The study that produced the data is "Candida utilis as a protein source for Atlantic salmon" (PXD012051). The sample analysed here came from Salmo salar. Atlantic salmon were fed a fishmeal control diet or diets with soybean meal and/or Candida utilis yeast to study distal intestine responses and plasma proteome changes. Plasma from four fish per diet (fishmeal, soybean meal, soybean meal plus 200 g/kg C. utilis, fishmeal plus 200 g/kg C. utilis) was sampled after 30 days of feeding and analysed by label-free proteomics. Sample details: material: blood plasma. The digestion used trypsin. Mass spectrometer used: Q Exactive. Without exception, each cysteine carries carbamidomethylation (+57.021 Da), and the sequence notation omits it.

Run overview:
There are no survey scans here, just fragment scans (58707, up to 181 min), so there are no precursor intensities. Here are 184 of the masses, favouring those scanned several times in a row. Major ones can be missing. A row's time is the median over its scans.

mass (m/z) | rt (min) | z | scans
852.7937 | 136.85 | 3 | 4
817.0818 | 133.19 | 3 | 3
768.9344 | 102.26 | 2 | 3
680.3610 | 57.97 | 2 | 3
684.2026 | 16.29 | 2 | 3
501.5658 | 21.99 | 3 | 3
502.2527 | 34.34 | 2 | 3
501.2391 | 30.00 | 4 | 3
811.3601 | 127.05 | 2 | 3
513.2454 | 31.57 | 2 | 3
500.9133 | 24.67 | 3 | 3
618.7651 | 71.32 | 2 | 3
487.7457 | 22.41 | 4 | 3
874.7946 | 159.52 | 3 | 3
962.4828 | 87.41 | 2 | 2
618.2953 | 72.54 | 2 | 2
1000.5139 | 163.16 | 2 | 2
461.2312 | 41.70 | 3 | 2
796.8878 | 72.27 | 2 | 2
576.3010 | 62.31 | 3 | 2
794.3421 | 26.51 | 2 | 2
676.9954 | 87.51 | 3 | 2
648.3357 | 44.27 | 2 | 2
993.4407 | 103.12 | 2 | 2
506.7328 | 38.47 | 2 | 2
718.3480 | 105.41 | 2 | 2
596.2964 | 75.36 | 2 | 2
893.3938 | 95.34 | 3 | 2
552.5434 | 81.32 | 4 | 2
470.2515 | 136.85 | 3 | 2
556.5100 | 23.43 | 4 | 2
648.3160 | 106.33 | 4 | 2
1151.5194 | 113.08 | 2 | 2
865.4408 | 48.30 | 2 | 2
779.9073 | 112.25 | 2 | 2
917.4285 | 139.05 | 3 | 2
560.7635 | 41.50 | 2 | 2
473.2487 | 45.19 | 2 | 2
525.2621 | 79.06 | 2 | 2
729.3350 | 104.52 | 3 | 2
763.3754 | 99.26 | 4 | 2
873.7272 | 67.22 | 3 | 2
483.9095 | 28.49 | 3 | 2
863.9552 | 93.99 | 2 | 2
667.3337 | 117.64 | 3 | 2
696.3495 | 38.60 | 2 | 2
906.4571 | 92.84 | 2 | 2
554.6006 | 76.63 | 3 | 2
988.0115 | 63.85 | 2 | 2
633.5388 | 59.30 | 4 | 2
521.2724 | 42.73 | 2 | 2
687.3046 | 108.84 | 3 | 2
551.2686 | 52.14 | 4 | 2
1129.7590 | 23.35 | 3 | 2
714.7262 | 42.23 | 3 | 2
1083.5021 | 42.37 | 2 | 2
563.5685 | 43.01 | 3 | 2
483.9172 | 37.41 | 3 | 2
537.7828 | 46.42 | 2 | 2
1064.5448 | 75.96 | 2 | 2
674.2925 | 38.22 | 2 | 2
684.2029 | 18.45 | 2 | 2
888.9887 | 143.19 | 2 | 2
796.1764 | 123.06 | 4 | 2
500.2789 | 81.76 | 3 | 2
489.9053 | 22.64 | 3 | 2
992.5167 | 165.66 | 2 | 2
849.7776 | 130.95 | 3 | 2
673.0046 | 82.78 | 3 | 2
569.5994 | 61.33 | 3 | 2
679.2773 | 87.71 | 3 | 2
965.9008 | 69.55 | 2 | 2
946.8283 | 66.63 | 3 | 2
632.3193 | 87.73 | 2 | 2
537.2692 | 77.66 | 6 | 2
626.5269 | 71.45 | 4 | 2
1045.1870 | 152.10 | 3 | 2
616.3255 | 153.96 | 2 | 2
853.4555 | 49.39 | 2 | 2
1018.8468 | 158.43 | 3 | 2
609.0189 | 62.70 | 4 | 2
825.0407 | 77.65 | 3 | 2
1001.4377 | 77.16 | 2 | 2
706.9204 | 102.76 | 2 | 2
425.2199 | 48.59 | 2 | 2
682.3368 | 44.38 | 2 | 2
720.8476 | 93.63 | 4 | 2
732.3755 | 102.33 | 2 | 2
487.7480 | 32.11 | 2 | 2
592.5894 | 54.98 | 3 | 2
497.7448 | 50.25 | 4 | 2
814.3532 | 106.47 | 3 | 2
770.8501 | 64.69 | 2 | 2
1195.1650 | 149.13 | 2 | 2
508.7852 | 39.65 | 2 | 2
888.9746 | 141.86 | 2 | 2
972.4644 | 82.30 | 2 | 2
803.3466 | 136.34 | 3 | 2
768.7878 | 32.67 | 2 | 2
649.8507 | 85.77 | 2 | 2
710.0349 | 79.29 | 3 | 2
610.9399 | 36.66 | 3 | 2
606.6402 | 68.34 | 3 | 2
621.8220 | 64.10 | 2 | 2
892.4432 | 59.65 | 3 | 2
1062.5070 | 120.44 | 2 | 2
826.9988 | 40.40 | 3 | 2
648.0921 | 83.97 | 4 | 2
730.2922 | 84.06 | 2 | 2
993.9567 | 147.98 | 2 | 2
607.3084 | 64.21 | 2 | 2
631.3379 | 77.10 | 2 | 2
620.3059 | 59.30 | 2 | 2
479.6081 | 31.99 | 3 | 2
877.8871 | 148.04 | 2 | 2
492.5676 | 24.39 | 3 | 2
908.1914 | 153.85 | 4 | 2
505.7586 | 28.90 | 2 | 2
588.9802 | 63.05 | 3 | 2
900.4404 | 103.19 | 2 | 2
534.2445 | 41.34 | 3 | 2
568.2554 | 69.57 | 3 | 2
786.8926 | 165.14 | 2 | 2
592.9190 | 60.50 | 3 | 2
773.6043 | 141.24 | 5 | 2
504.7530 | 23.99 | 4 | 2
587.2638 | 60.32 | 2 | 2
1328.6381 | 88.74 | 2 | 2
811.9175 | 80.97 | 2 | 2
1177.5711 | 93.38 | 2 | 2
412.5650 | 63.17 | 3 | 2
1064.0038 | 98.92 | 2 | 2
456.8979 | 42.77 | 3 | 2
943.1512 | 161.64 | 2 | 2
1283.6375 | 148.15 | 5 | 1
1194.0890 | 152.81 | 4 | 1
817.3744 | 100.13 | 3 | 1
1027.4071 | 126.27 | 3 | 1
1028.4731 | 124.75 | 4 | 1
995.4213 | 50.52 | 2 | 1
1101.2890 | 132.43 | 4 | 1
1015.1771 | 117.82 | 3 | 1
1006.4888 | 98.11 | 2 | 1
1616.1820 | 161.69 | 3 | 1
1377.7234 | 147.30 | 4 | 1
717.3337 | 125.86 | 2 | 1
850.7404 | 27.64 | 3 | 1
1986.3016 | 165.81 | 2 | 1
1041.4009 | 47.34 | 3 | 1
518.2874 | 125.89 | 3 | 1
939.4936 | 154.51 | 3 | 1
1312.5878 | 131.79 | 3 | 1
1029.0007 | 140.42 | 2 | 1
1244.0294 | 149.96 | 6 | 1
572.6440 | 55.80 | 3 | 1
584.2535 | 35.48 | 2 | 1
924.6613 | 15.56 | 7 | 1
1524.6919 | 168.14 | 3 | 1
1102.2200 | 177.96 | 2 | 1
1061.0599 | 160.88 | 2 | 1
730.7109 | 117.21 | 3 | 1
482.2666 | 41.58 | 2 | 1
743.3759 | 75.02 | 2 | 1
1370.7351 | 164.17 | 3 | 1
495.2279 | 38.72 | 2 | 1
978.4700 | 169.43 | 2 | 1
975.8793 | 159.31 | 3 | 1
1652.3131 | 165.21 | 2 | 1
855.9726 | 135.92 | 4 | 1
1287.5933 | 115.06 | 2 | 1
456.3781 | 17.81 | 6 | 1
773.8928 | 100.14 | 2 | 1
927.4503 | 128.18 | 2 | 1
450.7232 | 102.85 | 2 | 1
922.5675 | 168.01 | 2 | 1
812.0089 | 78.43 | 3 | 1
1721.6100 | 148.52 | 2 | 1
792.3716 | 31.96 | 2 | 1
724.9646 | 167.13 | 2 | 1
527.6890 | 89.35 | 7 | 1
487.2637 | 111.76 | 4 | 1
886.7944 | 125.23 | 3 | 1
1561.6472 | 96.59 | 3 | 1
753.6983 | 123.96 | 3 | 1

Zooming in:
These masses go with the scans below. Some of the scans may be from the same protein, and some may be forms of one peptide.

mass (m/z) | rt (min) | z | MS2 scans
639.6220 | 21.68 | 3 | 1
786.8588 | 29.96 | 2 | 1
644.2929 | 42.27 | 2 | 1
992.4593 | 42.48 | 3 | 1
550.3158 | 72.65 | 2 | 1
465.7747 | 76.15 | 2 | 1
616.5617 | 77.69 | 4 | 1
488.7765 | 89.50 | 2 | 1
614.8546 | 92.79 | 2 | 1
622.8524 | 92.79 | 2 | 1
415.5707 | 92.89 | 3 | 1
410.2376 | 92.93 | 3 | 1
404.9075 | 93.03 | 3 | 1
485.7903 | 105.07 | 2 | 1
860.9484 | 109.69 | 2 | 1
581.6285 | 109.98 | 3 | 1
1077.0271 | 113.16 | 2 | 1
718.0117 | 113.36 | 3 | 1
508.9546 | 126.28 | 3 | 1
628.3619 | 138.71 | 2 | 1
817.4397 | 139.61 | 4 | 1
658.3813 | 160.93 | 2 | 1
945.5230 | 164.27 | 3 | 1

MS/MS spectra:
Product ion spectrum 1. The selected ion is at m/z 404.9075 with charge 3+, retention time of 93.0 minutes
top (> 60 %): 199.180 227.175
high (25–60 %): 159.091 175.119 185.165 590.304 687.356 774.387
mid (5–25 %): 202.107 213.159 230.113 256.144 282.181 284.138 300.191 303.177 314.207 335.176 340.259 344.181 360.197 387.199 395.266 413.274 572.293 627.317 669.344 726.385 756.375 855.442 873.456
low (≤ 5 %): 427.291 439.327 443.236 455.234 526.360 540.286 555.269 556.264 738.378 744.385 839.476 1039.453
Top hit: LLIVSPWTQR, 0.99
Source protein: Hemoglobin subunit beta (hbb, Q91473) (or a close relative)
Peak labels:
immonium W	159.091
y1	175.119
IV-CO internal	185.165
a2	199.180
IV internal	213.159
b2	227.175
TQ internal	230.113
PW-CO internal	256.144
IVS-H2O internal	282.181
PW internal	284.138
IVS internal	300.191
y2	303.177
y5-H2O^2	335.176
b3	340.259
y5^2	344.181
y3-NH3	387.199
LIVS internal	413.274
b4	439.327
b5	526.360
y4-H2O	572.293
y4	590.304
y5-H2O	669.344
y5	687.356
y6-H2O	756.375
y6	774.387
y7-H2O	855.442
y7	873.456

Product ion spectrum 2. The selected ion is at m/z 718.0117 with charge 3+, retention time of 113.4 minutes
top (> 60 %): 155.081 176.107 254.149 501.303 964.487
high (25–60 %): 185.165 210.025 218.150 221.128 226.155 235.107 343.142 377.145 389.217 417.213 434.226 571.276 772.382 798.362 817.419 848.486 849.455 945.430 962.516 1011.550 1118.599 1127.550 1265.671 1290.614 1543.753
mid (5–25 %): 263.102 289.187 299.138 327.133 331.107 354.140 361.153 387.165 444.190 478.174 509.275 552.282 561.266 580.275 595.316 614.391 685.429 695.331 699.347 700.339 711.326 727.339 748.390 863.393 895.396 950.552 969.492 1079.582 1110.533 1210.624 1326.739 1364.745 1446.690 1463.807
Top hit: FTCSIPGVYYFVFHSEAK, 0.99
Source protein: Complement C1q subcomponent subunit C (C1QC, B5X3K9)
Peak labels:
y2	218.150
a2	221.128
PGV internal	254.149
CSI-H2O internal	343.142
HSE internal	354.140
CSI internal	361.153
PGVY internal	417.213
y4	434.226
b4-H2O	478.174
PGVYY internal	580.275
y6-H2O	700.339
PGVYYF internal	727.339
y13^2	772.382
y7	817.419
y8	964.487
y9-NH3	1110.533
y9	1127.550
y10	1290.614
y12	1446.690
y13	1543.753

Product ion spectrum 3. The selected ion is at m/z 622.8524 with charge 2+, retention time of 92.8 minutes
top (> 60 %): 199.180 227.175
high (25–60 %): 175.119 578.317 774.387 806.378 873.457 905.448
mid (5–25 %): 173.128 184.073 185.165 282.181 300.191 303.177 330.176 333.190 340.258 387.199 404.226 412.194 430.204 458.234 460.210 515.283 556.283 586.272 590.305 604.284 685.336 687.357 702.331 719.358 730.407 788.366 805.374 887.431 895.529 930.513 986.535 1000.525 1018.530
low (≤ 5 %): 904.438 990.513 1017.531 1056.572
Top hit: unassigned

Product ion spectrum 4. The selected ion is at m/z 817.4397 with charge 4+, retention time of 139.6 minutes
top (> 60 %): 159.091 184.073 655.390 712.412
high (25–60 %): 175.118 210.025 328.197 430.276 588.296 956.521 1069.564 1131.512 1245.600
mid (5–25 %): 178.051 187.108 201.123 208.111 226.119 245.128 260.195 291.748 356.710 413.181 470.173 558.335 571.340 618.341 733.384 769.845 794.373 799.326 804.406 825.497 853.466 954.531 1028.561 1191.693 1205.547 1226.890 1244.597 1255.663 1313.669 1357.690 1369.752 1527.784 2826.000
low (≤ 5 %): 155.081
Top hit: VDWTDAERSAILGLWGKISVDEIGPQALAR, 0.90
Source protein: a variant or close relative of Hemoglobin subunit beta (hbb, Q91473)
Peak labels:
GP internal	155.081
immonium W	159.091
y1	175.118
a2	187.108
IS internal	201.123
PQ internal	226.119
y6^2	328.197
y7^2	356.710
y4	430.276
y5	558.335
y17^3	618.341
y6	655.390
y7	712.412
b20^3	733.384
b7-H2O	799.326
y8	825.497
y9	954.531
y10	1069.564
b10	1131.512
b11	1244.597
b11 isotope	1245.600
y12	1255.663
b12	1357.690
b14	1527.784

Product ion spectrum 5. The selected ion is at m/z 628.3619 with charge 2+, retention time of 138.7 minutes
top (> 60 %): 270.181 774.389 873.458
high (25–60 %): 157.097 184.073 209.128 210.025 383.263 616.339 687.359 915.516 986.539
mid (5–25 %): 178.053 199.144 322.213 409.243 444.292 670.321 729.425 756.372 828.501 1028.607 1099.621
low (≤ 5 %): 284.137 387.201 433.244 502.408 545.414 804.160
Against scan 1, the neutral mass is about 43.01 Da heavier. Recurring here: scan 1's y5, y6 and y7. Shifted by that mass: that scan's b2 to 270.181, b3 to 383.263.
Top hit: [Carbamyl]-LLIVSPWTQR, 0.90
Source protein: Hemoglobin subunit beta (hbb, Q91473) (or a close relative)
Peak labels:
b1	157.097
b2	270.181
PW internal	284.137
b3	383.263
y3-NH3	387.201
y5	687.359
y6-H2O	756.372
y6	774.389
y7	873.458
y8	986.539
y9	1099.621

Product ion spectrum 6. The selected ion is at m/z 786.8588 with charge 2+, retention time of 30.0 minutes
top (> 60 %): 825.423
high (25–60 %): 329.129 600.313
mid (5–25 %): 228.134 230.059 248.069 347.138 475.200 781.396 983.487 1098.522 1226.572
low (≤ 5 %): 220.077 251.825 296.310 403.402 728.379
Top hit: CSVQDGTPGAP[Oxidation]GTPGR, 0.20 / CSVQDGTPGAPGTP[Oxidation]GR, 0.20
The site of the modification is ambiguous.
Source protein: Complement C1q subcomponent subunit C (C1QC, B5X3K9), if the peptide is right
Peak labels for the leading candidate:
a2	220.077
VQ internal	228.134
b2-H2O	230.059
b2	248.069
b3-H2O	329.129
b3	347.138
b4	475.200
y6	600.313
y8	728.379
y9	825.423
y11	983.487
y12	1098.522
y13	1226.572

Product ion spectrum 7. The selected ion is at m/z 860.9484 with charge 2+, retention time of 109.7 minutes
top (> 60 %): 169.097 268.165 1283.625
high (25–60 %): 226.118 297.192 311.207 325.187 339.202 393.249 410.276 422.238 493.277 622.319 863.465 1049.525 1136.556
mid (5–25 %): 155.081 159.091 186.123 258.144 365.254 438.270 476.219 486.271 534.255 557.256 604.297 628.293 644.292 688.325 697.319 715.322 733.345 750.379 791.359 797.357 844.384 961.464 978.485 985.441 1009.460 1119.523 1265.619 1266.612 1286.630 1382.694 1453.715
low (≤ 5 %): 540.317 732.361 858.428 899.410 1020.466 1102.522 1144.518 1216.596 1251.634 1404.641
Top hit: LGPAVFSADIQEAFQK, 0.99
Source protein: a variant or close relative of Hemoglobin subunit beta (hbb, Q91473)
Peak labels:
GP internal	155.081
PA internal	169.097
GPA internal	226.118
y2-NH3	258.144
b3	268.165
a4	311.207
GPAV internal	325.187
b4	339.202
a5	410.276
y3	422.238
b5	438.270
y4	493.277
y5	622.319
y6-H2O	732.361
y6-NH3	733.345
y6	750.379
b9	858.428
y7	863.465
y8-NH3	961.464
y8	978.485
y9	1049.525
y10-NH3	1119.523
y10	1136.556
y11-H2O	1265.619
y11-H2O isotope	1266.612
y11	1283.625
y12	1382.694

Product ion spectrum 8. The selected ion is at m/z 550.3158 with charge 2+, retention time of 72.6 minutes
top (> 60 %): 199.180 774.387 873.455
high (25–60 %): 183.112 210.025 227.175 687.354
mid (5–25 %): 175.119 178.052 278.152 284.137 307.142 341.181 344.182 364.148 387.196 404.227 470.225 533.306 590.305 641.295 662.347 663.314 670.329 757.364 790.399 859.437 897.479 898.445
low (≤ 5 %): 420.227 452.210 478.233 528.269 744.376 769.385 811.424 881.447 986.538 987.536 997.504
Relative to scan 1, the neutral mass is about 113.08 Da lighter. Shared peaks include that scan's b2, y1, y4, y5, y5^2, y6 and y7.
Top hit: LIVSPWTQR, 0.99
Source protein: Hemoglobin subunit beta (hbb, Q91473) (or a close relative)
Peak labels:
y1	175.119
a2	199.180
b2	227.175
PW internal	284.137
y5^2	344.182
y3-NH3	387.196
y3	404.227
y4	590.305
y5-NH3	670.329
y5	687.354
y6-NH3	757.364
y6	774.387
y7	873.455
y8	986.538
y8 isotope	987.536

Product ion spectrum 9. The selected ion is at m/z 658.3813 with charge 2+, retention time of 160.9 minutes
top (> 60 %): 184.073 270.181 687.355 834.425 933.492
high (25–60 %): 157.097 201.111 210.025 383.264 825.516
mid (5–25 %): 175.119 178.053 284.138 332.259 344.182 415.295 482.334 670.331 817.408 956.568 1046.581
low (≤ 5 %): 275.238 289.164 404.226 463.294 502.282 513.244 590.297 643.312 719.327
Top hit: [Carbamyl]-LLIVFPWTQR, 0.90
Source protein: a variant or close relative of Hemoglobin subunit beta (hbb, Q91473)
Peak labels:
b1	157.097
y1	175.119
b2	270.181
PW internal	284.138
y5^2	344.182
b3	383.264
y3	404.226
b4	482.334
PWTQ internal	513.244
y5-NH3	670.331
y5	687.355
y6	834.425
y7	933.492
y8	1046.581

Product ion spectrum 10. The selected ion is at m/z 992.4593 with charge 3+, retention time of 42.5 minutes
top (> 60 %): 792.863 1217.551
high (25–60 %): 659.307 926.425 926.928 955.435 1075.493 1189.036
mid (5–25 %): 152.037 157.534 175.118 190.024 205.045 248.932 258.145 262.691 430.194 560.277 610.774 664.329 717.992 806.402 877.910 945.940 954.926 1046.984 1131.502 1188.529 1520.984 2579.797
Top hit: GLSGDLGPEGPSGPP[Oxidation]GPP[Oxidation]GPP[Oxidation]GSGGGQSHQHR, 0.35
Source protein: Complement C1q subcomponent subunit C (C1QC, B5X3K9), if the peptide is right
Peak labels:
y1	175.118
b3	258.145
b5	430.194
y4-NH3	560.277
y12^2	610.774
y13^2	659.307
y5	664.329
y16^2	792.863
y18^2	877.910
y19^2	926.425
y19^2 isotope	926.928
y20-H2O^2	945.940
y20^2	954.926
y20^2 isotope	955.435
y22^2	1046.984
y23^2	1075.493
y24-NH3^2	1131.502
y25^2	1188.529
y25^2 isotope	1189.036

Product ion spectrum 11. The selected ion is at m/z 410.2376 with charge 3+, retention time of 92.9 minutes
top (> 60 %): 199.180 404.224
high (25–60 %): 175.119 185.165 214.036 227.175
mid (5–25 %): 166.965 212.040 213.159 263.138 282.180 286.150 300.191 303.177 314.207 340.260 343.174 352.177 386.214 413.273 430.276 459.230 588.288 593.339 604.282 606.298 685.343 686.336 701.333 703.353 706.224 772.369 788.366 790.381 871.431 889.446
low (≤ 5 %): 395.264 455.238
Compared with scan 1, the neutral mass is about 15.99 Da heavier. Recurring here: scan 1's b2, b3, y1 and y2. Shifted by that mass, divided by the ion's charge: scan 1's y4 to 606.298, y5 to 703.353, y5^2 to 352.177, y6 to 790.381, y7 to 889.446.
Top hit: LLIVSPW[Oxidation]TQR, 0.75
Source protein: Hemoglobin subunit beta (hbb, Q91473) (or a close relative), if the peptide is right
Peak labels:
y1	175.119
IV-CO internal	185.165
a2	199.180
IV internal	213.159
b2	227.175
IVS-H2O internal	282.180
y2-NH3	286.150
IVS internal	300.191
y2	303.177
b3	340.260
y5-H2O^2	343.174
y5^2	352.177
y3-H2O	386.214
y3	404.224
LIVS internal	413.273
y4-H2O	588.288
y4	606.298
y5-H2O	685.343
y5	703.353
y6-H2O	772.369
y6	790.381
y7-H2O	871.431
y7	889.446

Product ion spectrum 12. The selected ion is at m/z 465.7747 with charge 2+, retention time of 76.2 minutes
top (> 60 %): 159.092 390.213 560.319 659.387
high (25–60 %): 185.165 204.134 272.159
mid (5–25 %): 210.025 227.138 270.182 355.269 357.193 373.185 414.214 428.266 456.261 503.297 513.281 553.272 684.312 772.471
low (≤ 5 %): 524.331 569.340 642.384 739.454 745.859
Top hit: SAIVGLWGK, 0.99
Source protein: Hemoglobin subunit beta (hbb, Q91473) (or a close relative)
Peak labels:
immonium W	159.092
y2	204.134
IVG internal	270.182
b3	272.159
GLW internal	357.193
y3-NH3	373.185
y3	390.213
GLWG internal	414.214
VGLW internal	456.261
y4	503.297
y5	560.319
y6	659.387
y7	772.471

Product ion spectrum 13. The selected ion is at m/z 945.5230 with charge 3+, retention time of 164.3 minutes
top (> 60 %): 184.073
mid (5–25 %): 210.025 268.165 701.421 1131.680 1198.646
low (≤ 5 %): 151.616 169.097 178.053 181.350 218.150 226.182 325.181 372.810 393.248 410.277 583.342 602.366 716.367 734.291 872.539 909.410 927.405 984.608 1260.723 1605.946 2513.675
Top hit: LGPAVFSADIQEAFQKFLAVVVSALGR via the M+1 peak, 0.90
Source protein: a variant or close relative of Hemoglobin subunit beta (hbb, Q91473)
Peak labels:
b3	268.165
y6	602.366
y7	701.421
y10	984.608
y11	1131.680
y22^2	1198.646
y15	1605.946

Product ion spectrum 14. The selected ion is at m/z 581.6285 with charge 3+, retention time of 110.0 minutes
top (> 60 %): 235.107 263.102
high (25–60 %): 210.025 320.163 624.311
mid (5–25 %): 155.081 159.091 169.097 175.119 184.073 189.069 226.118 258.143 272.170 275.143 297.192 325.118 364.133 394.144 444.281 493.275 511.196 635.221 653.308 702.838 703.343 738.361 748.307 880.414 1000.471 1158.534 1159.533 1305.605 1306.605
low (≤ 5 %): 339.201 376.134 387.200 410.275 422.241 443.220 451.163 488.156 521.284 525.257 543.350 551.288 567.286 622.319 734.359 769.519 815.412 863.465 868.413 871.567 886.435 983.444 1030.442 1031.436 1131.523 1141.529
Compared with scan 7, the neutral mass is about 21.98 Da heavier. Recurring here: scan 7's b4, y3, y4, y5 and y7. Shifted by that mass: that scan's b9 to 880.414, y8 to 1000.471, y10 to 1158.534, y11 to 1305.605.
Top hit: LGPAVFSADIQEAFQK and a sodium ion in place of a proton (+21.982 Da), position not fixed by the fragments, 0.90
Source protein: a variant or close relative of Hemoglobin subunit beta (hbb, Q91473)
Peak labels:
y2-NH3	258.143
b4	339.201
y3	422.241
y4	493.275
y5	622.319
y11^2	653.308
y12^2	702.838
y12^2 isotope	703.343
y13^2	738.361
y7	863.465
b9	880.414
y8-NH3	983.444
y8	1000.471
y10	1158.534
y10 isotope	1159.533
y11	1305.605
y11 isotope	1306.605

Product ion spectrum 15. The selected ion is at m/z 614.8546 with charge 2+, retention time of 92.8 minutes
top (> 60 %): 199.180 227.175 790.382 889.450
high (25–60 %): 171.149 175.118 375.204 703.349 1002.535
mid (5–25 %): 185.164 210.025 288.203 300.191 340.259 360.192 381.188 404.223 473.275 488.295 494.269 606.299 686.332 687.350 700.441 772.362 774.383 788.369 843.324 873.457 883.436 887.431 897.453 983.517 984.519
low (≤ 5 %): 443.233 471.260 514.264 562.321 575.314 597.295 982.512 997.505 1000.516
Relative to scan 1, the neutral mass is about 15.99 Da heavier. Shared peaks include that scan's b2, b3 and y1. Moved by the same mass: scan 1's y4 to 606.299, y5 to 703.349, y6 to 790.382, y7 to 889.450.
Top hit: LLIVSPW[Oxidation]TQR, 0.75
Source protein: Hemoglobin subunit beta (hbb, Q91473) (or a close relative), if the peptide is right
Peak labels:
y1	175.118
a2	199.180
b2	227.175
IVS internal	300.191
b3	340.259
y3	404.223
y4	606.299
y5	703.349
y6	790.382
y7	889.450
y8-H2O	984.519
y8	1002.535

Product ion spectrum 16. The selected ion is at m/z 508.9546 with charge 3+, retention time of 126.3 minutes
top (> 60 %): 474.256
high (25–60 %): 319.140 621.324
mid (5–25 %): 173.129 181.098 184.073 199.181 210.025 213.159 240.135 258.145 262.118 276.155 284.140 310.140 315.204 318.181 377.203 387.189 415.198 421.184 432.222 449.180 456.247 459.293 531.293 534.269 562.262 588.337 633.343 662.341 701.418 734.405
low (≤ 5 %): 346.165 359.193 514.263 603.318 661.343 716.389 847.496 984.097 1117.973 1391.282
Top hit: IVFNGFLLFPTEK, 0.99
Source protein: Complement C1q subcomponent subunit C (C1QC, B5X3K9)
Peak labels:
b2	213.159
y2-H2O	258.145
FN internal	262.118
y2	276.155
GFL internal	318.181
FNG internal	319.140
y3-H2O	359.193
y3	377.203
NGFL internal	432.222
y4-H2O	456.247
y4	474.256
b5-NH3	514.263
b5	531.293
y5-H2O	603.318
y5	621.324
y6	734.405
y7	847.496

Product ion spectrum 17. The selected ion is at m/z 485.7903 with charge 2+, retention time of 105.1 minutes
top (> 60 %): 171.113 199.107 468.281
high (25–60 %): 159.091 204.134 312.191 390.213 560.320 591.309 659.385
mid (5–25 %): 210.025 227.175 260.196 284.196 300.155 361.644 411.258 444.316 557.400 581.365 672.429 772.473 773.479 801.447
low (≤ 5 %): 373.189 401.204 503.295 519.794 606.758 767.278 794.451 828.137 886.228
Top hit: [Delta:H(2)C(2)]-SAILGLWGK, 0.90
Source protein: a variant or close relative of Hemoglobin subunit beta (hbb, Q91473)
Peak labels:
immonium W	159.091
y2	204.134
ILG internal	284.196
y3-NH3	373.189
y3	390.213
b4	411.258
b5	468.281
y4	503.295
y5	560.320
b6	581.365

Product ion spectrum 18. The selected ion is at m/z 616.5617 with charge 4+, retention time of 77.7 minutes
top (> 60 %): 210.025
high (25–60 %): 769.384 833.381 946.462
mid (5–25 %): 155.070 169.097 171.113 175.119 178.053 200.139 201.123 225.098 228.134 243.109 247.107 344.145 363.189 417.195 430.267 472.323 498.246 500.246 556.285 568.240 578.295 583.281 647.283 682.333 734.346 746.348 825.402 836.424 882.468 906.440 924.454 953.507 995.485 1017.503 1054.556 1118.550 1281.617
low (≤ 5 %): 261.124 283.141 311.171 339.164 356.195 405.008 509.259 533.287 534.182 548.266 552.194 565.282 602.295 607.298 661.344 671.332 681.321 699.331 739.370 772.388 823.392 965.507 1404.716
Top hit: AVQNLDDIKNAYTALSVM[Oxidation]HSEK, 0.99
Source protein: Hemoglobin subunit beta (hbb, Q91473) (or a close relative)
Peak labels:
b2	171.113
LDD internal	344.145
QNL internal	356.195
y3	363.189
y7^2	417.195
y4	500.246
y9^2	509.259
b10^2	556.285
y5-CH4SO	583.281
y5	647.283
y6	746.348
y7-CH4SO	769.384
y7	833.381
y8-CH4SO	882.468
y8	946.462
y9-CH4SO	953.507
y9	1017.503
y10-CH4SO	1054.556
y10	1118.550
y11	1281.617

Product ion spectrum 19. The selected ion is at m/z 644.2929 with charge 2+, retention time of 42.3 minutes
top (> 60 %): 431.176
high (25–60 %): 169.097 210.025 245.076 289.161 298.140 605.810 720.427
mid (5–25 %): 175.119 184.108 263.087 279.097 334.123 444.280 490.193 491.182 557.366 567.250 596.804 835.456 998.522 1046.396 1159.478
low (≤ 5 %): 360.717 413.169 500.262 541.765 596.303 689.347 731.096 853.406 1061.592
Top hit: KLGFCDYN[Deamidated]NR, 0.95
Source protein: Complement C1q subcomponent subunit C (C1QC, B5X3K9)
Peak labels:
y1	175.119
y2	289.161
y4	567.250
y8	1046.396
y9	1159.478

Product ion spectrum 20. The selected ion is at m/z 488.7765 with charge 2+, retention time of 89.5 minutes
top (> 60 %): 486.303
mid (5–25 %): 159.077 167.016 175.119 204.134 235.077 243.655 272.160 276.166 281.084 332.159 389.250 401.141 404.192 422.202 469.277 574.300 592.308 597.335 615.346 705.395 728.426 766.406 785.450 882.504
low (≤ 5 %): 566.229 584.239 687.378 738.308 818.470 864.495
Top hit: SAILGLW[Dioxidation]GK, 0.90
Source protein: a variant or close relative of Hemoglobin subunit beta (hbb, Q91473)
Peak labels:
b2	159.077
y2	204.134
b3	272.160
y3-H2O	404.192
y3	422.202
y5	592.308
y6	705.395
y7	818.470

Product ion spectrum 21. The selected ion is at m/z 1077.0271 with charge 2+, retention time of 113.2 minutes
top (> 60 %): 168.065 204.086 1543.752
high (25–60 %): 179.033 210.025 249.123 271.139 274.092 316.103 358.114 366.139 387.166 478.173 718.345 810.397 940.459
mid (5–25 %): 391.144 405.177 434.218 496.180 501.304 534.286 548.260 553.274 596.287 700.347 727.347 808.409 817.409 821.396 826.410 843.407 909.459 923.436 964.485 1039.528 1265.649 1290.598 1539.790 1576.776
Top hit: FTCSIPGVYYFVFHSEAK via the M+1 peak, 0.90
Source protein: Complement C1q subcomponent subunit C (C1QC, B5X3K9)
Peak labels:
b2	249.123
b3-H2O	391.144
y4	434.218
b4-H2O	478.173
b4	496.180
y5-H2O	553.274
y6-H2O	700.347
y6	718.345
y7	817.409
y8	964.485
y10	1290.598
y13	1543.752

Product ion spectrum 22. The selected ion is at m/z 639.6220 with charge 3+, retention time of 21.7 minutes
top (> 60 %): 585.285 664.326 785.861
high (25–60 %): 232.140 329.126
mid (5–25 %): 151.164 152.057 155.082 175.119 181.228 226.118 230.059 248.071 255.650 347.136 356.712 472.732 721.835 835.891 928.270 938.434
Top hit: CSVQDGTPGAP[Oxidation]GTP[Oxidation]GRDGR, 0.65
Source protein: Complement C1q subcomponent subunit C (C1QC, B5X3K9), if the peptide is right
Peak labels:
PG internal	155.082
y1	175.119
PGA internal	226.118
b2-H2O	230.059
y2	232.140
b2	248.071
b3-H2O	329.126
b3	347.136
y9^2	472.732
y12^2	585.285
y14^2	664.326
y15^2	721.835
b16^2	785.861

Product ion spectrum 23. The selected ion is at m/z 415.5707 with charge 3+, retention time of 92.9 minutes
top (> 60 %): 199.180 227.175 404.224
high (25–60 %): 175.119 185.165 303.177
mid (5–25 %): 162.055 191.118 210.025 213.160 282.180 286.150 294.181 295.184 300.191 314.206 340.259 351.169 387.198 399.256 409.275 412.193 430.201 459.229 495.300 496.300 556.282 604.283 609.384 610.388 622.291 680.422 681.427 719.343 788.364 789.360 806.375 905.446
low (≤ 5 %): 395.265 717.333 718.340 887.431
Compared with scan 1, the neutral mass is about 31.99 Da heavier. The peaks in common include scan 1's b2, b3, y1 and y2. Shifted by that mass: that scan's y4 to 622.291, y5 to 719.343, y6 to 806.375, y7 to 905.446.
Top hit: LLIVSPW[Dioxidation]TQR, 0.90
Source protein: Hemoglobin subunit beta (hbb, Q91473) (or a close relative)
Peak labels:
y1	175.119
IV-CO internal	185.165
a2	199.180
IV internal	213.160
b2	227.175
IVS-H2O internal	282.180
y2-NH3	286.150
IVS internal	300.191
y2	303.177
b3	340.259
y5-H2O^2	351.169
y3-NH3	387.198
y3	404.224
y4-H2O	604.283
y4	622.291
y5	719.343
y6-H2O	788.364
y6-H2O isotope	789.360
y6	806.375
y7-H2O	887.431
y7	905.446

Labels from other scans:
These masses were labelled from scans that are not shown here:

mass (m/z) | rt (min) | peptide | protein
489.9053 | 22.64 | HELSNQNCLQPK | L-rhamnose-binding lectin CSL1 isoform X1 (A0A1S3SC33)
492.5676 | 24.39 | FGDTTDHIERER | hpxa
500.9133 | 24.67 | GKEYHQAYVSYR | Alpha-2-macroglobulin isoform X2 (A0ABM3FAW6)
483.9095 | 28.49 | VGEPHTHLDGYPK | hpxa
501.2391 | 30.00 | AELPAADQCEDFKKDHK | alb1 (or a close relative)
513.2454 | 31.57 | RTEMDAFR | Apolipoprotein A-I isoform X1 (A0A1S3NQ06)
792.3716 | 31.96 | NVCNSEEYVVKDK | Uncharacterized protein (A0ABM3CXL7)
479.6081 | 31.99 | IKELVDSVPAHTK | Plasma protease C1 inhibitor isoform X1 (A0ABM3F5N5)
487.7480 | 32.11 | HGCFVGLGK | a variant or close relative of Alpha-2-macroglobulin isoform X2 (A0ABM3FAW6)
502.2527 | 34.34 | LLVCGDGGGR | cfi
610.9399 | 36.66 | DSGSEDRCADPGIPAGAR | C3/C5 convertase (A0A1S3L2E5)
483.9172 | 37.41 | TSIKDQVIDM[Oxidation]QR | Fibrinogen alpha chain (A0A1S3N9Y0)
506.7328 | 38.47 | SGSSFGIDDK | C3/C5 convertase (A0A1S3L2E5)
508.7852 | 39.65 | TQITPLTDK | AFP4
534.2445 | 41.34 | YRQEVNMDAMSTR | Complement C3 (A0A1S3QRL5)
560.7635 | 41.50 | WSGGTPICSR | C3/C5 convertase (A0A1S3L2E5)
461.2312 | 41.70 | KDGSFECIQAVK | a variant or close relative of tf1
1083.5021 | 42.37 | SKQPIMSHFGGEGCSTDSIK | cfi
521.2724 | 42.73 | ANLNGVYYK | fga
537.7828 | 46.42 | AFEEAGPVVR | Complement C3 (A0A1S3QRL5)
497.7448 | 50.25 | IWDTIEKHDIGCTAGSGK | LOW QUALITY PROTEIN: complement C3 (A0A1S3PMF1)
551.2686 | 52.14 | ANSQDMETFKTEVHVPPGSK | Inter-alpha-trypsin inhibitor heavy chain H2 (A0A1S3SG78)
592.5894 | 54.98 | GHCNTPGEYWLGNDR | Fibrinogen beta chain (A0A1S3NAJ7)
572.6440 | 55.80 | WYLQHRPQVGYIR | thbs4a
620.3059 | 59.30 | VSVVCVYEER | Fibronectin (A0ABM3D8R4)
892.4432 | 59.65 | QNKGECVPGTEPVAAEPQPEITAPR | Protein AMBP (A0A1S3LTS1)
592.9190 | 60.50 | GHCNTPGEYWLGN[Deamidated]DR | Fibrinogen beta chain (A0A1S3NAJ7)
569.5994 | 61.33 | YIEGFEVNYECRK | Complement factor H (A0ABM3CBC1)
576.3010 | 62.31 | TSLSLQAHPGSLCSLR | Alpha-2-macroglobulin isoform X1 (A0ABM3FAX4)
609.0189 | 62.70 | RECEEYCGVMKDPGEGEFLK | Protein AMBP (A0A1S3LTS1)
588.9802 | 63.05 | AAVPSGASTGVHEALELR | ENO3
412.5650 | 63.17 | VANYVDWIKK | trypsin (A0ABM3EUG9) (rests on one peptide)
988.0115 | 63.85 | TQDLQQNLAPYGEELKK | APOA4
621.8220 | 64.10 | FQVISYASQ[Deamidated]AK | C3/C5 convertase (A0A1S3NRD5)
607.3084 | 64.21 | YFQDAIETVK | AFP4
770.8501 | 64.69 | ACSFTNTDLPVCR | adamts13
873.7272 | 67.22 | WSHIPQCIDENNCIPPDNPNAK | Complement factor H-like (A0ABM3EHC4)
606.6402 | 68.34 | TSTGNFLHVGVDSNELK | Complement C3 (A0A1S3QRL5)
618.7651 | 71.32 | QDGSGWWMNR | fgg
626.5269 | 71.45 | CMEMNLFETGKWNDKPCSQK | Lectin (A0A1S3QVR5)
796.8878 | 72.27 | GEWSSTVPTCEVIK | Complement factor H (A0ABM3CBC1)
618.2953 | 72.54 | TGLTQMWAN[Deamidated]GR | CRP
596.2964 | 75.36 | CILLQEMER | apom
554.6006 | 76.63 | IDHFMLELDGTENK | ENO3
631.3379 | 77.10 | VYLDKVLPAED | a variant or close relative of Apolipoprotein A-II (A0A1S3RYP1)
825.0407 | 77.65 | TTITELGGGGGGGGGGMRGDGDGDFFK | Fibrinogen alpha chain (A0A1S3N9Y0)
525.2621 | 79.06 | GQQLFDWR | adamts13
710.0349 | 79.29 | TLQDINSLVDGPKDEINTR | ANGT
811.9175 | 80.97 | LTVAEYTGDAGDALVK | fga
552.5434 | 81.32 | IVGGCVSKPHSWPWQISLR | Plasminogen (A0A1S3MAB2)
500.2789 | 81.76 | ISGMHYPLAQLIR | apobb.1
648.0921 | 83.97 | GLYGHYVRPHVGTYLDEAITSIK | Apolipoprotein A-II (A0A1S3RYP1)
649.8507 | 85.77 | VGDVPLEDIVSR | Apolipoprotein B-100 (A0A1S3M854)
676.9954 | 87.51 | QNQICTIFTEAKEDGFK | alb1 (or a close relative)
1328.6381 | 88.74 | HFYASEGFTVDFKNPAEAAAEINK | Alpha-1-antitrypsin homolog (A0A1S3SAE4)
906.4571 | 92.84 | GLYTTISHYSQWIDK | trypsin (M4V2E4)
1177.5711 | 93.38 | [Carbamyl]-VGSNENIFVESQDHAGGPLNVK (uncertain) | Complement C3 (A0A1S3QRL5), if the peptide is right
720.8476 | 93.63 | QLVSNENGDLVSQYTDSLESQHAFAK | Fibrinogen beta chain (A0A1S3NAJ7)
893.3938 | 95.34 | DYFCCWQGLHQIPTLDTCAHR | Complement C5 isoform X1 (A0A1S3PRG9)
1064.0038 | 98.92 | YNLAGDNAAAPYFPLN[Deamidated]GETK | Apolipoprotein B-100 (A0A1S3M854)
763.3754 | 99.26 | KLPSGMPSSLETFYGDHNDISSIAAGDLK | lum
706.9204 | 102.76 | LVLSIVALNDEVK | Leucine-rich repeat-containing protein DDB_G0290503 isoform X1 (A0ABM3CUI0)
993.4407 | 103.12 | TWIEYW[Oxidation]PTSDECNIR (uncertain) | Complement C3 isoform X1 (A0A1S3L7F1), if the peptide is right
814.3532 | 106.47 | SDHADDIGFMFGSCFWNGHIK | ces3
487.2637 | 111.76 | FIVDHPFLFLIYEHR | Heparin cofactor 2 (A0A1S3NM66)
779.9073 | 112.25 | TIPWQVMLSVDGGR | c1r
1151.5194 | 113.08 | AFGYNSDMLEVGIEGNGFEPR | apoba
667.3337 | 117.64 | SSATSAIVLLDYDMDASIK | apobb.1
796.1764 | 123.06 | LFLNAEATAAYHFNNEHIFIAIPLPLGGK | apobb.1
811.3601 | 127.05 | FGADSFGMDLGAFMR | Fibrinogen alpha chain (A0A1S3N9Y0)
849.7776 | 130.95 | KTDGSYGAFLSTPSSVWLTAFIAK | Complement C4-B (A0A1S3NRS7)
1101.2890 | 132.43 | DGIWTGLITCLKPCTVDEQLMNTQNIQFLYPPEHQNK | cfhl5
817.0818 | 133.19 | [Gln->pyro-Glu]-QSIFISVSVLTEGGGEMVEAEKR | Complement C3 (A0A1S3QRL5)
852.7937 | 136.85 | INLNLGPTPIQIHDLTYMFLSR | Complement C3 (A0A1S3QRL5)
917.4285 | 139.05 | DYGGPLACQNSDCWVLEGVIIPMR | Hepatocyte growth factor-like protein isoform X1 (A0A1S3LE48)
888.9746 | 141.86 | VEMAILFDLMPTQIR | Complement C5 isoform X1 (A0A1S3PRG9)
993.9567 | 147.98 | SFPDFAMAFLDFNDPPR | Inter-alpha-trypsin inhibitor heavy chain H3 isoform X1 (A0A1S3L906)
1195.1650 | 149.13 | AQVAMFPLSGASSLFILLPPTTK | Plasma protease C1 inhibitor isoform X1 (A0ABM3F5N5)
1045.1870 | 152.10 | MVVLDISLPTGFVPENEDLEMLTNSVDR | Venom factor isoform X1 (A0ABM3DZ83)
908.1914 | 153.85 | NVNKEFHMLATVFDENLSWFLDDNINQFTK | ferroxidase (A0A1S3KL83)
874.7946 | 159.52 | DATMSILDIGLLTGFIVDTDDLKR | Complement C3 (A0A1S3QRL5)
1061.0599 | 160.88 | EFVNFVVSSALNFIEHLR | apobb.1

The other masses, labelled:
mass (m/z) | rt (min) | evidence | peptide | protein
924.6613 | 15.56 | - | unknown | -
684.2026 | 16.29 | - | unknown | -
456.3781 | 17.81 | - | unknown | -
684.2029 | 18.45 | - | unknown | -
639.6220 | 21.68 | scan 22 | CSVQDGTPGAP[Oxidation]GTP[Oxidation]GRDGR (uncertain) | C1QC, if the peptide is right
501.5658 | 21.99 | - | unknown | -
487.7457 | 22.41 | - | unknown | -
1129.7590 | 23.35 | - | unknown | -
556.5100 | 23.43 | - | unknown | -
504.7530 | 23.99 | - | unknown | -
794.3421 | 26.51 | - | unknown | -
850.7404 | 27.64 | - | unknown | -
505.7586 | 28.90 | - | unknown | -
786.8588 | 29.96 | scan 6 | CSVQDGTPGAP[Oxidation]GTPGR (only a guess) | C1QC, if the peptide is right
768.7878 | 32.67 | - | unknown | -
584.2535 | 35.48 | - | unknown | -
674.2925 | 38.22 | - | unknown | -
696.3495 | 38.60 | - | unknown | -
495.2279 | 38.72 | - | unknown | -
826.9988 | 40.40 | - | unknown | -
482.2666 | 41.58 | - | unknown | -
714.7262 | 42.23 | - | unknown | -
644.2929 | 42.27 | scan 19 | KLGFCDYN[Deamidated]NR | C1QC
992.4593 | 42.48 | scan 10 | GLSGDLGPEGPSGPP[Oxidation]GPP[Oxidation]GPP[Oxidation]GSGGGQSHQHR (only a guess) | C1QC, if the peptide is right
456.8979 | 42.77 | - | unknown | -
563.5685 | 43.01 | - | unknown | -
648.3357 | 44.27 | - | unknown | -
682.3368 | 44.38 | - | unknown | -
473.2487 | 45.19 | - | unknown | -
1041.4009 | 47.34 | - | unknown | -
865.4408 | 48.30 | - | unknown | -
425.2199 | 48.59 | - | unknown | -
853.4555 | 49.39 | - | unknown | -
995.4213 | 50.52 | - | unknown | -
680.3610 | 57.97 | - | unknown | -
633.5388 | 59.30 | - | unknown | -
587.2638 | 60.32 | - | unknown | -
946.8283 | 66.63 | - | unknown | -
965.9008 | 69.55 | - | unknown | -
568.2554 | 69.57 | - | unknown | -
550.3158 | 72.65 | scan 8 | LIVSPWTQR | hbb (or a close relative)
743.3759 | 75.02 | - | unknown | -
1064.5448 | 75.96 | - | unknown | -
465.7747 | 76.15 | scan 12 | SAIVGLWGK | hbb (or a close relative)
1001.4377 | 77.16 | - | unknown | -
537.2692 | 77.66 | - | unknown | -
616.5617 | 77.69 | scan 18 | AVQNLDDIKNAYTALSVM[Oxidation]HSEK | hbb (or a close relative)
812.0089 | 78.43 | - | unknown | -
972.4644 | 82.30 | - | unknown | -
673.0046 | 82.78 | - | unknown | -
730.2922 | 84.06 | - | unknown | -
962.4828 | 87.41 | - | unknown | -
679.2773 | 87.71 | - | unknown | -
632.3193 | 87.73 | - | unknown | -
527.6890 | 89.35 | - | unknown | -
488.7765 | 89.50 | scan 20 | SAILGLW[Dioxidation]GK | a variant or close relative of hbb
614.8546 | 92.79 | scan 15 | LLIVSPW[Oxidation]TQR (uncertain) | hbb (or a close relative), if the peptide is right
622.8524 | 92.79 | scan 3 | unknown | -
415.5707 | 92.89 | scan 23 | LLIVSPW[Dioxidation]TQR | hbb (or a close relative)
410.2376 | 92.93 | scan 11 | LLIVSPW[Oxidation]TQR (uncertain) | hbb (or a close relative), if the peptide is right
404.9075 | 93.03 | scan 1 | LLIVSPWTQR | hbb (or a close relative)
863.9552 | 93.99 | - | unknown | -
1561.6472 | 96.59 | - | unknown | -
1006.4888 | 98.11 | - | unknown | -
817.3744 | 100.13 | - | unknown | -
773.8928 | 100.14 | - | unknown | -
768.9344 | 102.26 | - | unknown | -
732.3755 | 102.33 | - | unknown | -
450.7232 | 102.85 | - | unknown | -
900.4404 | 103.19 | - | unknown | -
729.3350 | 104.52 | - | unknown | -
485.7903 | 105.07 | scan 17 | [Delta:H(2)C(2)]-SAILGLWGK | a variant or close relative of hbb
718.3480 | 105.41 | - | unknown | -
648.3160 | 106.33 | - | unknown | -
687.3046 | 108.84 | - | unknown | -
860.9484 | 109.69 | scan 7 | LGPAVFSADIQEAFQK | a variant or close relative of hbb
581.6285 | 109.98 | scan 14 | LGPAVFSADIQEAFQK and a sodium ion in place of a proton (+21.982 Da), position not fixed by the fragments | a variant or close relative of hbb
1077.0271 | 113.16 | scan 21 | FTCSIPGVYYFVFHSEAK via the M+1 peak | C1QC
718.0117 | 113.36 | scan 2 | FTCSIPGVYYFVFHSEAK | C1QC
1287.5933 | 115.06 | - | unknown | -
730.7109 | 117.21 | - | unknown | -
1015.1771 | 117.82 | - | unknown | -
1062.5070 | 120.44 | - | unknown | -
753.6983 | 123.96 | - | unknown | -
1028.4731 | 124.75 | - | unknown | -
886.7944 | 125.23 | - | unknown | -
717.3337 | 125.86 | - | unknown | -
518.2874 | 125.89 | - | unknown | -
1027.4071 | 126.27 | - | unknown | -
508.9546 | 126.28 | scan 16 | IVFNGFLLFPTEK | C1QC
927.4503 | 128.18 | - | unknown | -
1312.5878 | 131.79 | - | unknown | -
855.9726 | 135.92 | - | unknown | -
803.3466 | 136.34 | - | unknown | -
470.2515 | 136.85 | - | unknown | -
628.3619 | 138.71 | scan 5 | [Carbamyl]-LLIVSPWTQR | hbb (or a close relative)
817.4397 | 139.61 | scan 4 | VDWTDAERSAILGLWGKISVDEIGPQALAR | a variant or close relative of hbb
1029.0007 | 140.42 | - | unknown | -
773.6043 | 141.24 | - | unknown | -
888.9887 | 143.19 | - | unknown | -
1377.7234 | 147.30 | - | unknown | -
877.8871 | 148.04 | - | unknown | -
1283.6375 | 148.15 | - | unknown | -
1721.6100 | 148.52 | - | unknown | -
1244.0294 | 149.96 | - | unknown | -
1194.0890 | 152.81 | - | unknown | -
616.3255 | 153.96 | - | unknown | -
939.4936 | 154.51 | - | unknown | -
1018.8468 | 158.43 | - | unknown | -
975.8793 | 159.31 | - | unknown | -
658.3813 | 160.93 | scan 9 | [Carbamyl]-LLIVFPWTQR | a variant or close relative of hbb
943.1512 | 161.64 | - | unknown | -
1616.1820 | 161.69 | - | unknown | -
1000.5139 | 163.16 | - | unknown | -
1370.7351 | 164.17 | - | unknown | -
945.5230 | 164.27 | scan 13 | LGPAVFSADIQEAFQKFLAVVVSALGR via the M+1 peak | a variant or close relative of hbb
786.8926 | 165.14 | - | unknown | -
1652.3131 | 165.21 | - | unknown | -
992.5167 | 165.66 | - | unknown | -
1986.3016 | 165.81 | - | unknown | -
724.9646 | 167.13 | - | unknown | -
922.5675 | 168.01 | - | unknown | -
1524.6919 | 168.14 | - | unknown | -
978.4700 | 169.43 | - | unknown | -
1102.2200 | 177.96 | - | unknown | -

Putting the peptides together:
- Scans 1, 4, 5, 7, 8, 9, 12, 13, 14, 17, 18, 20 and 23: 9 peptides of Hemoglobin subunit beta (hbb, Q91473) or of its close relatives. Scans 11 and 15 may belong here too.
- Scans 2, 16, 19 and 21: 3 peptides of Complement C1q subcomponent subunit C (C1QC, B5X3K9). These scans cover residues 151-168, 184-193 and 235-247 of its 247 residues. Scans 6, 10 and 22 may belong here too.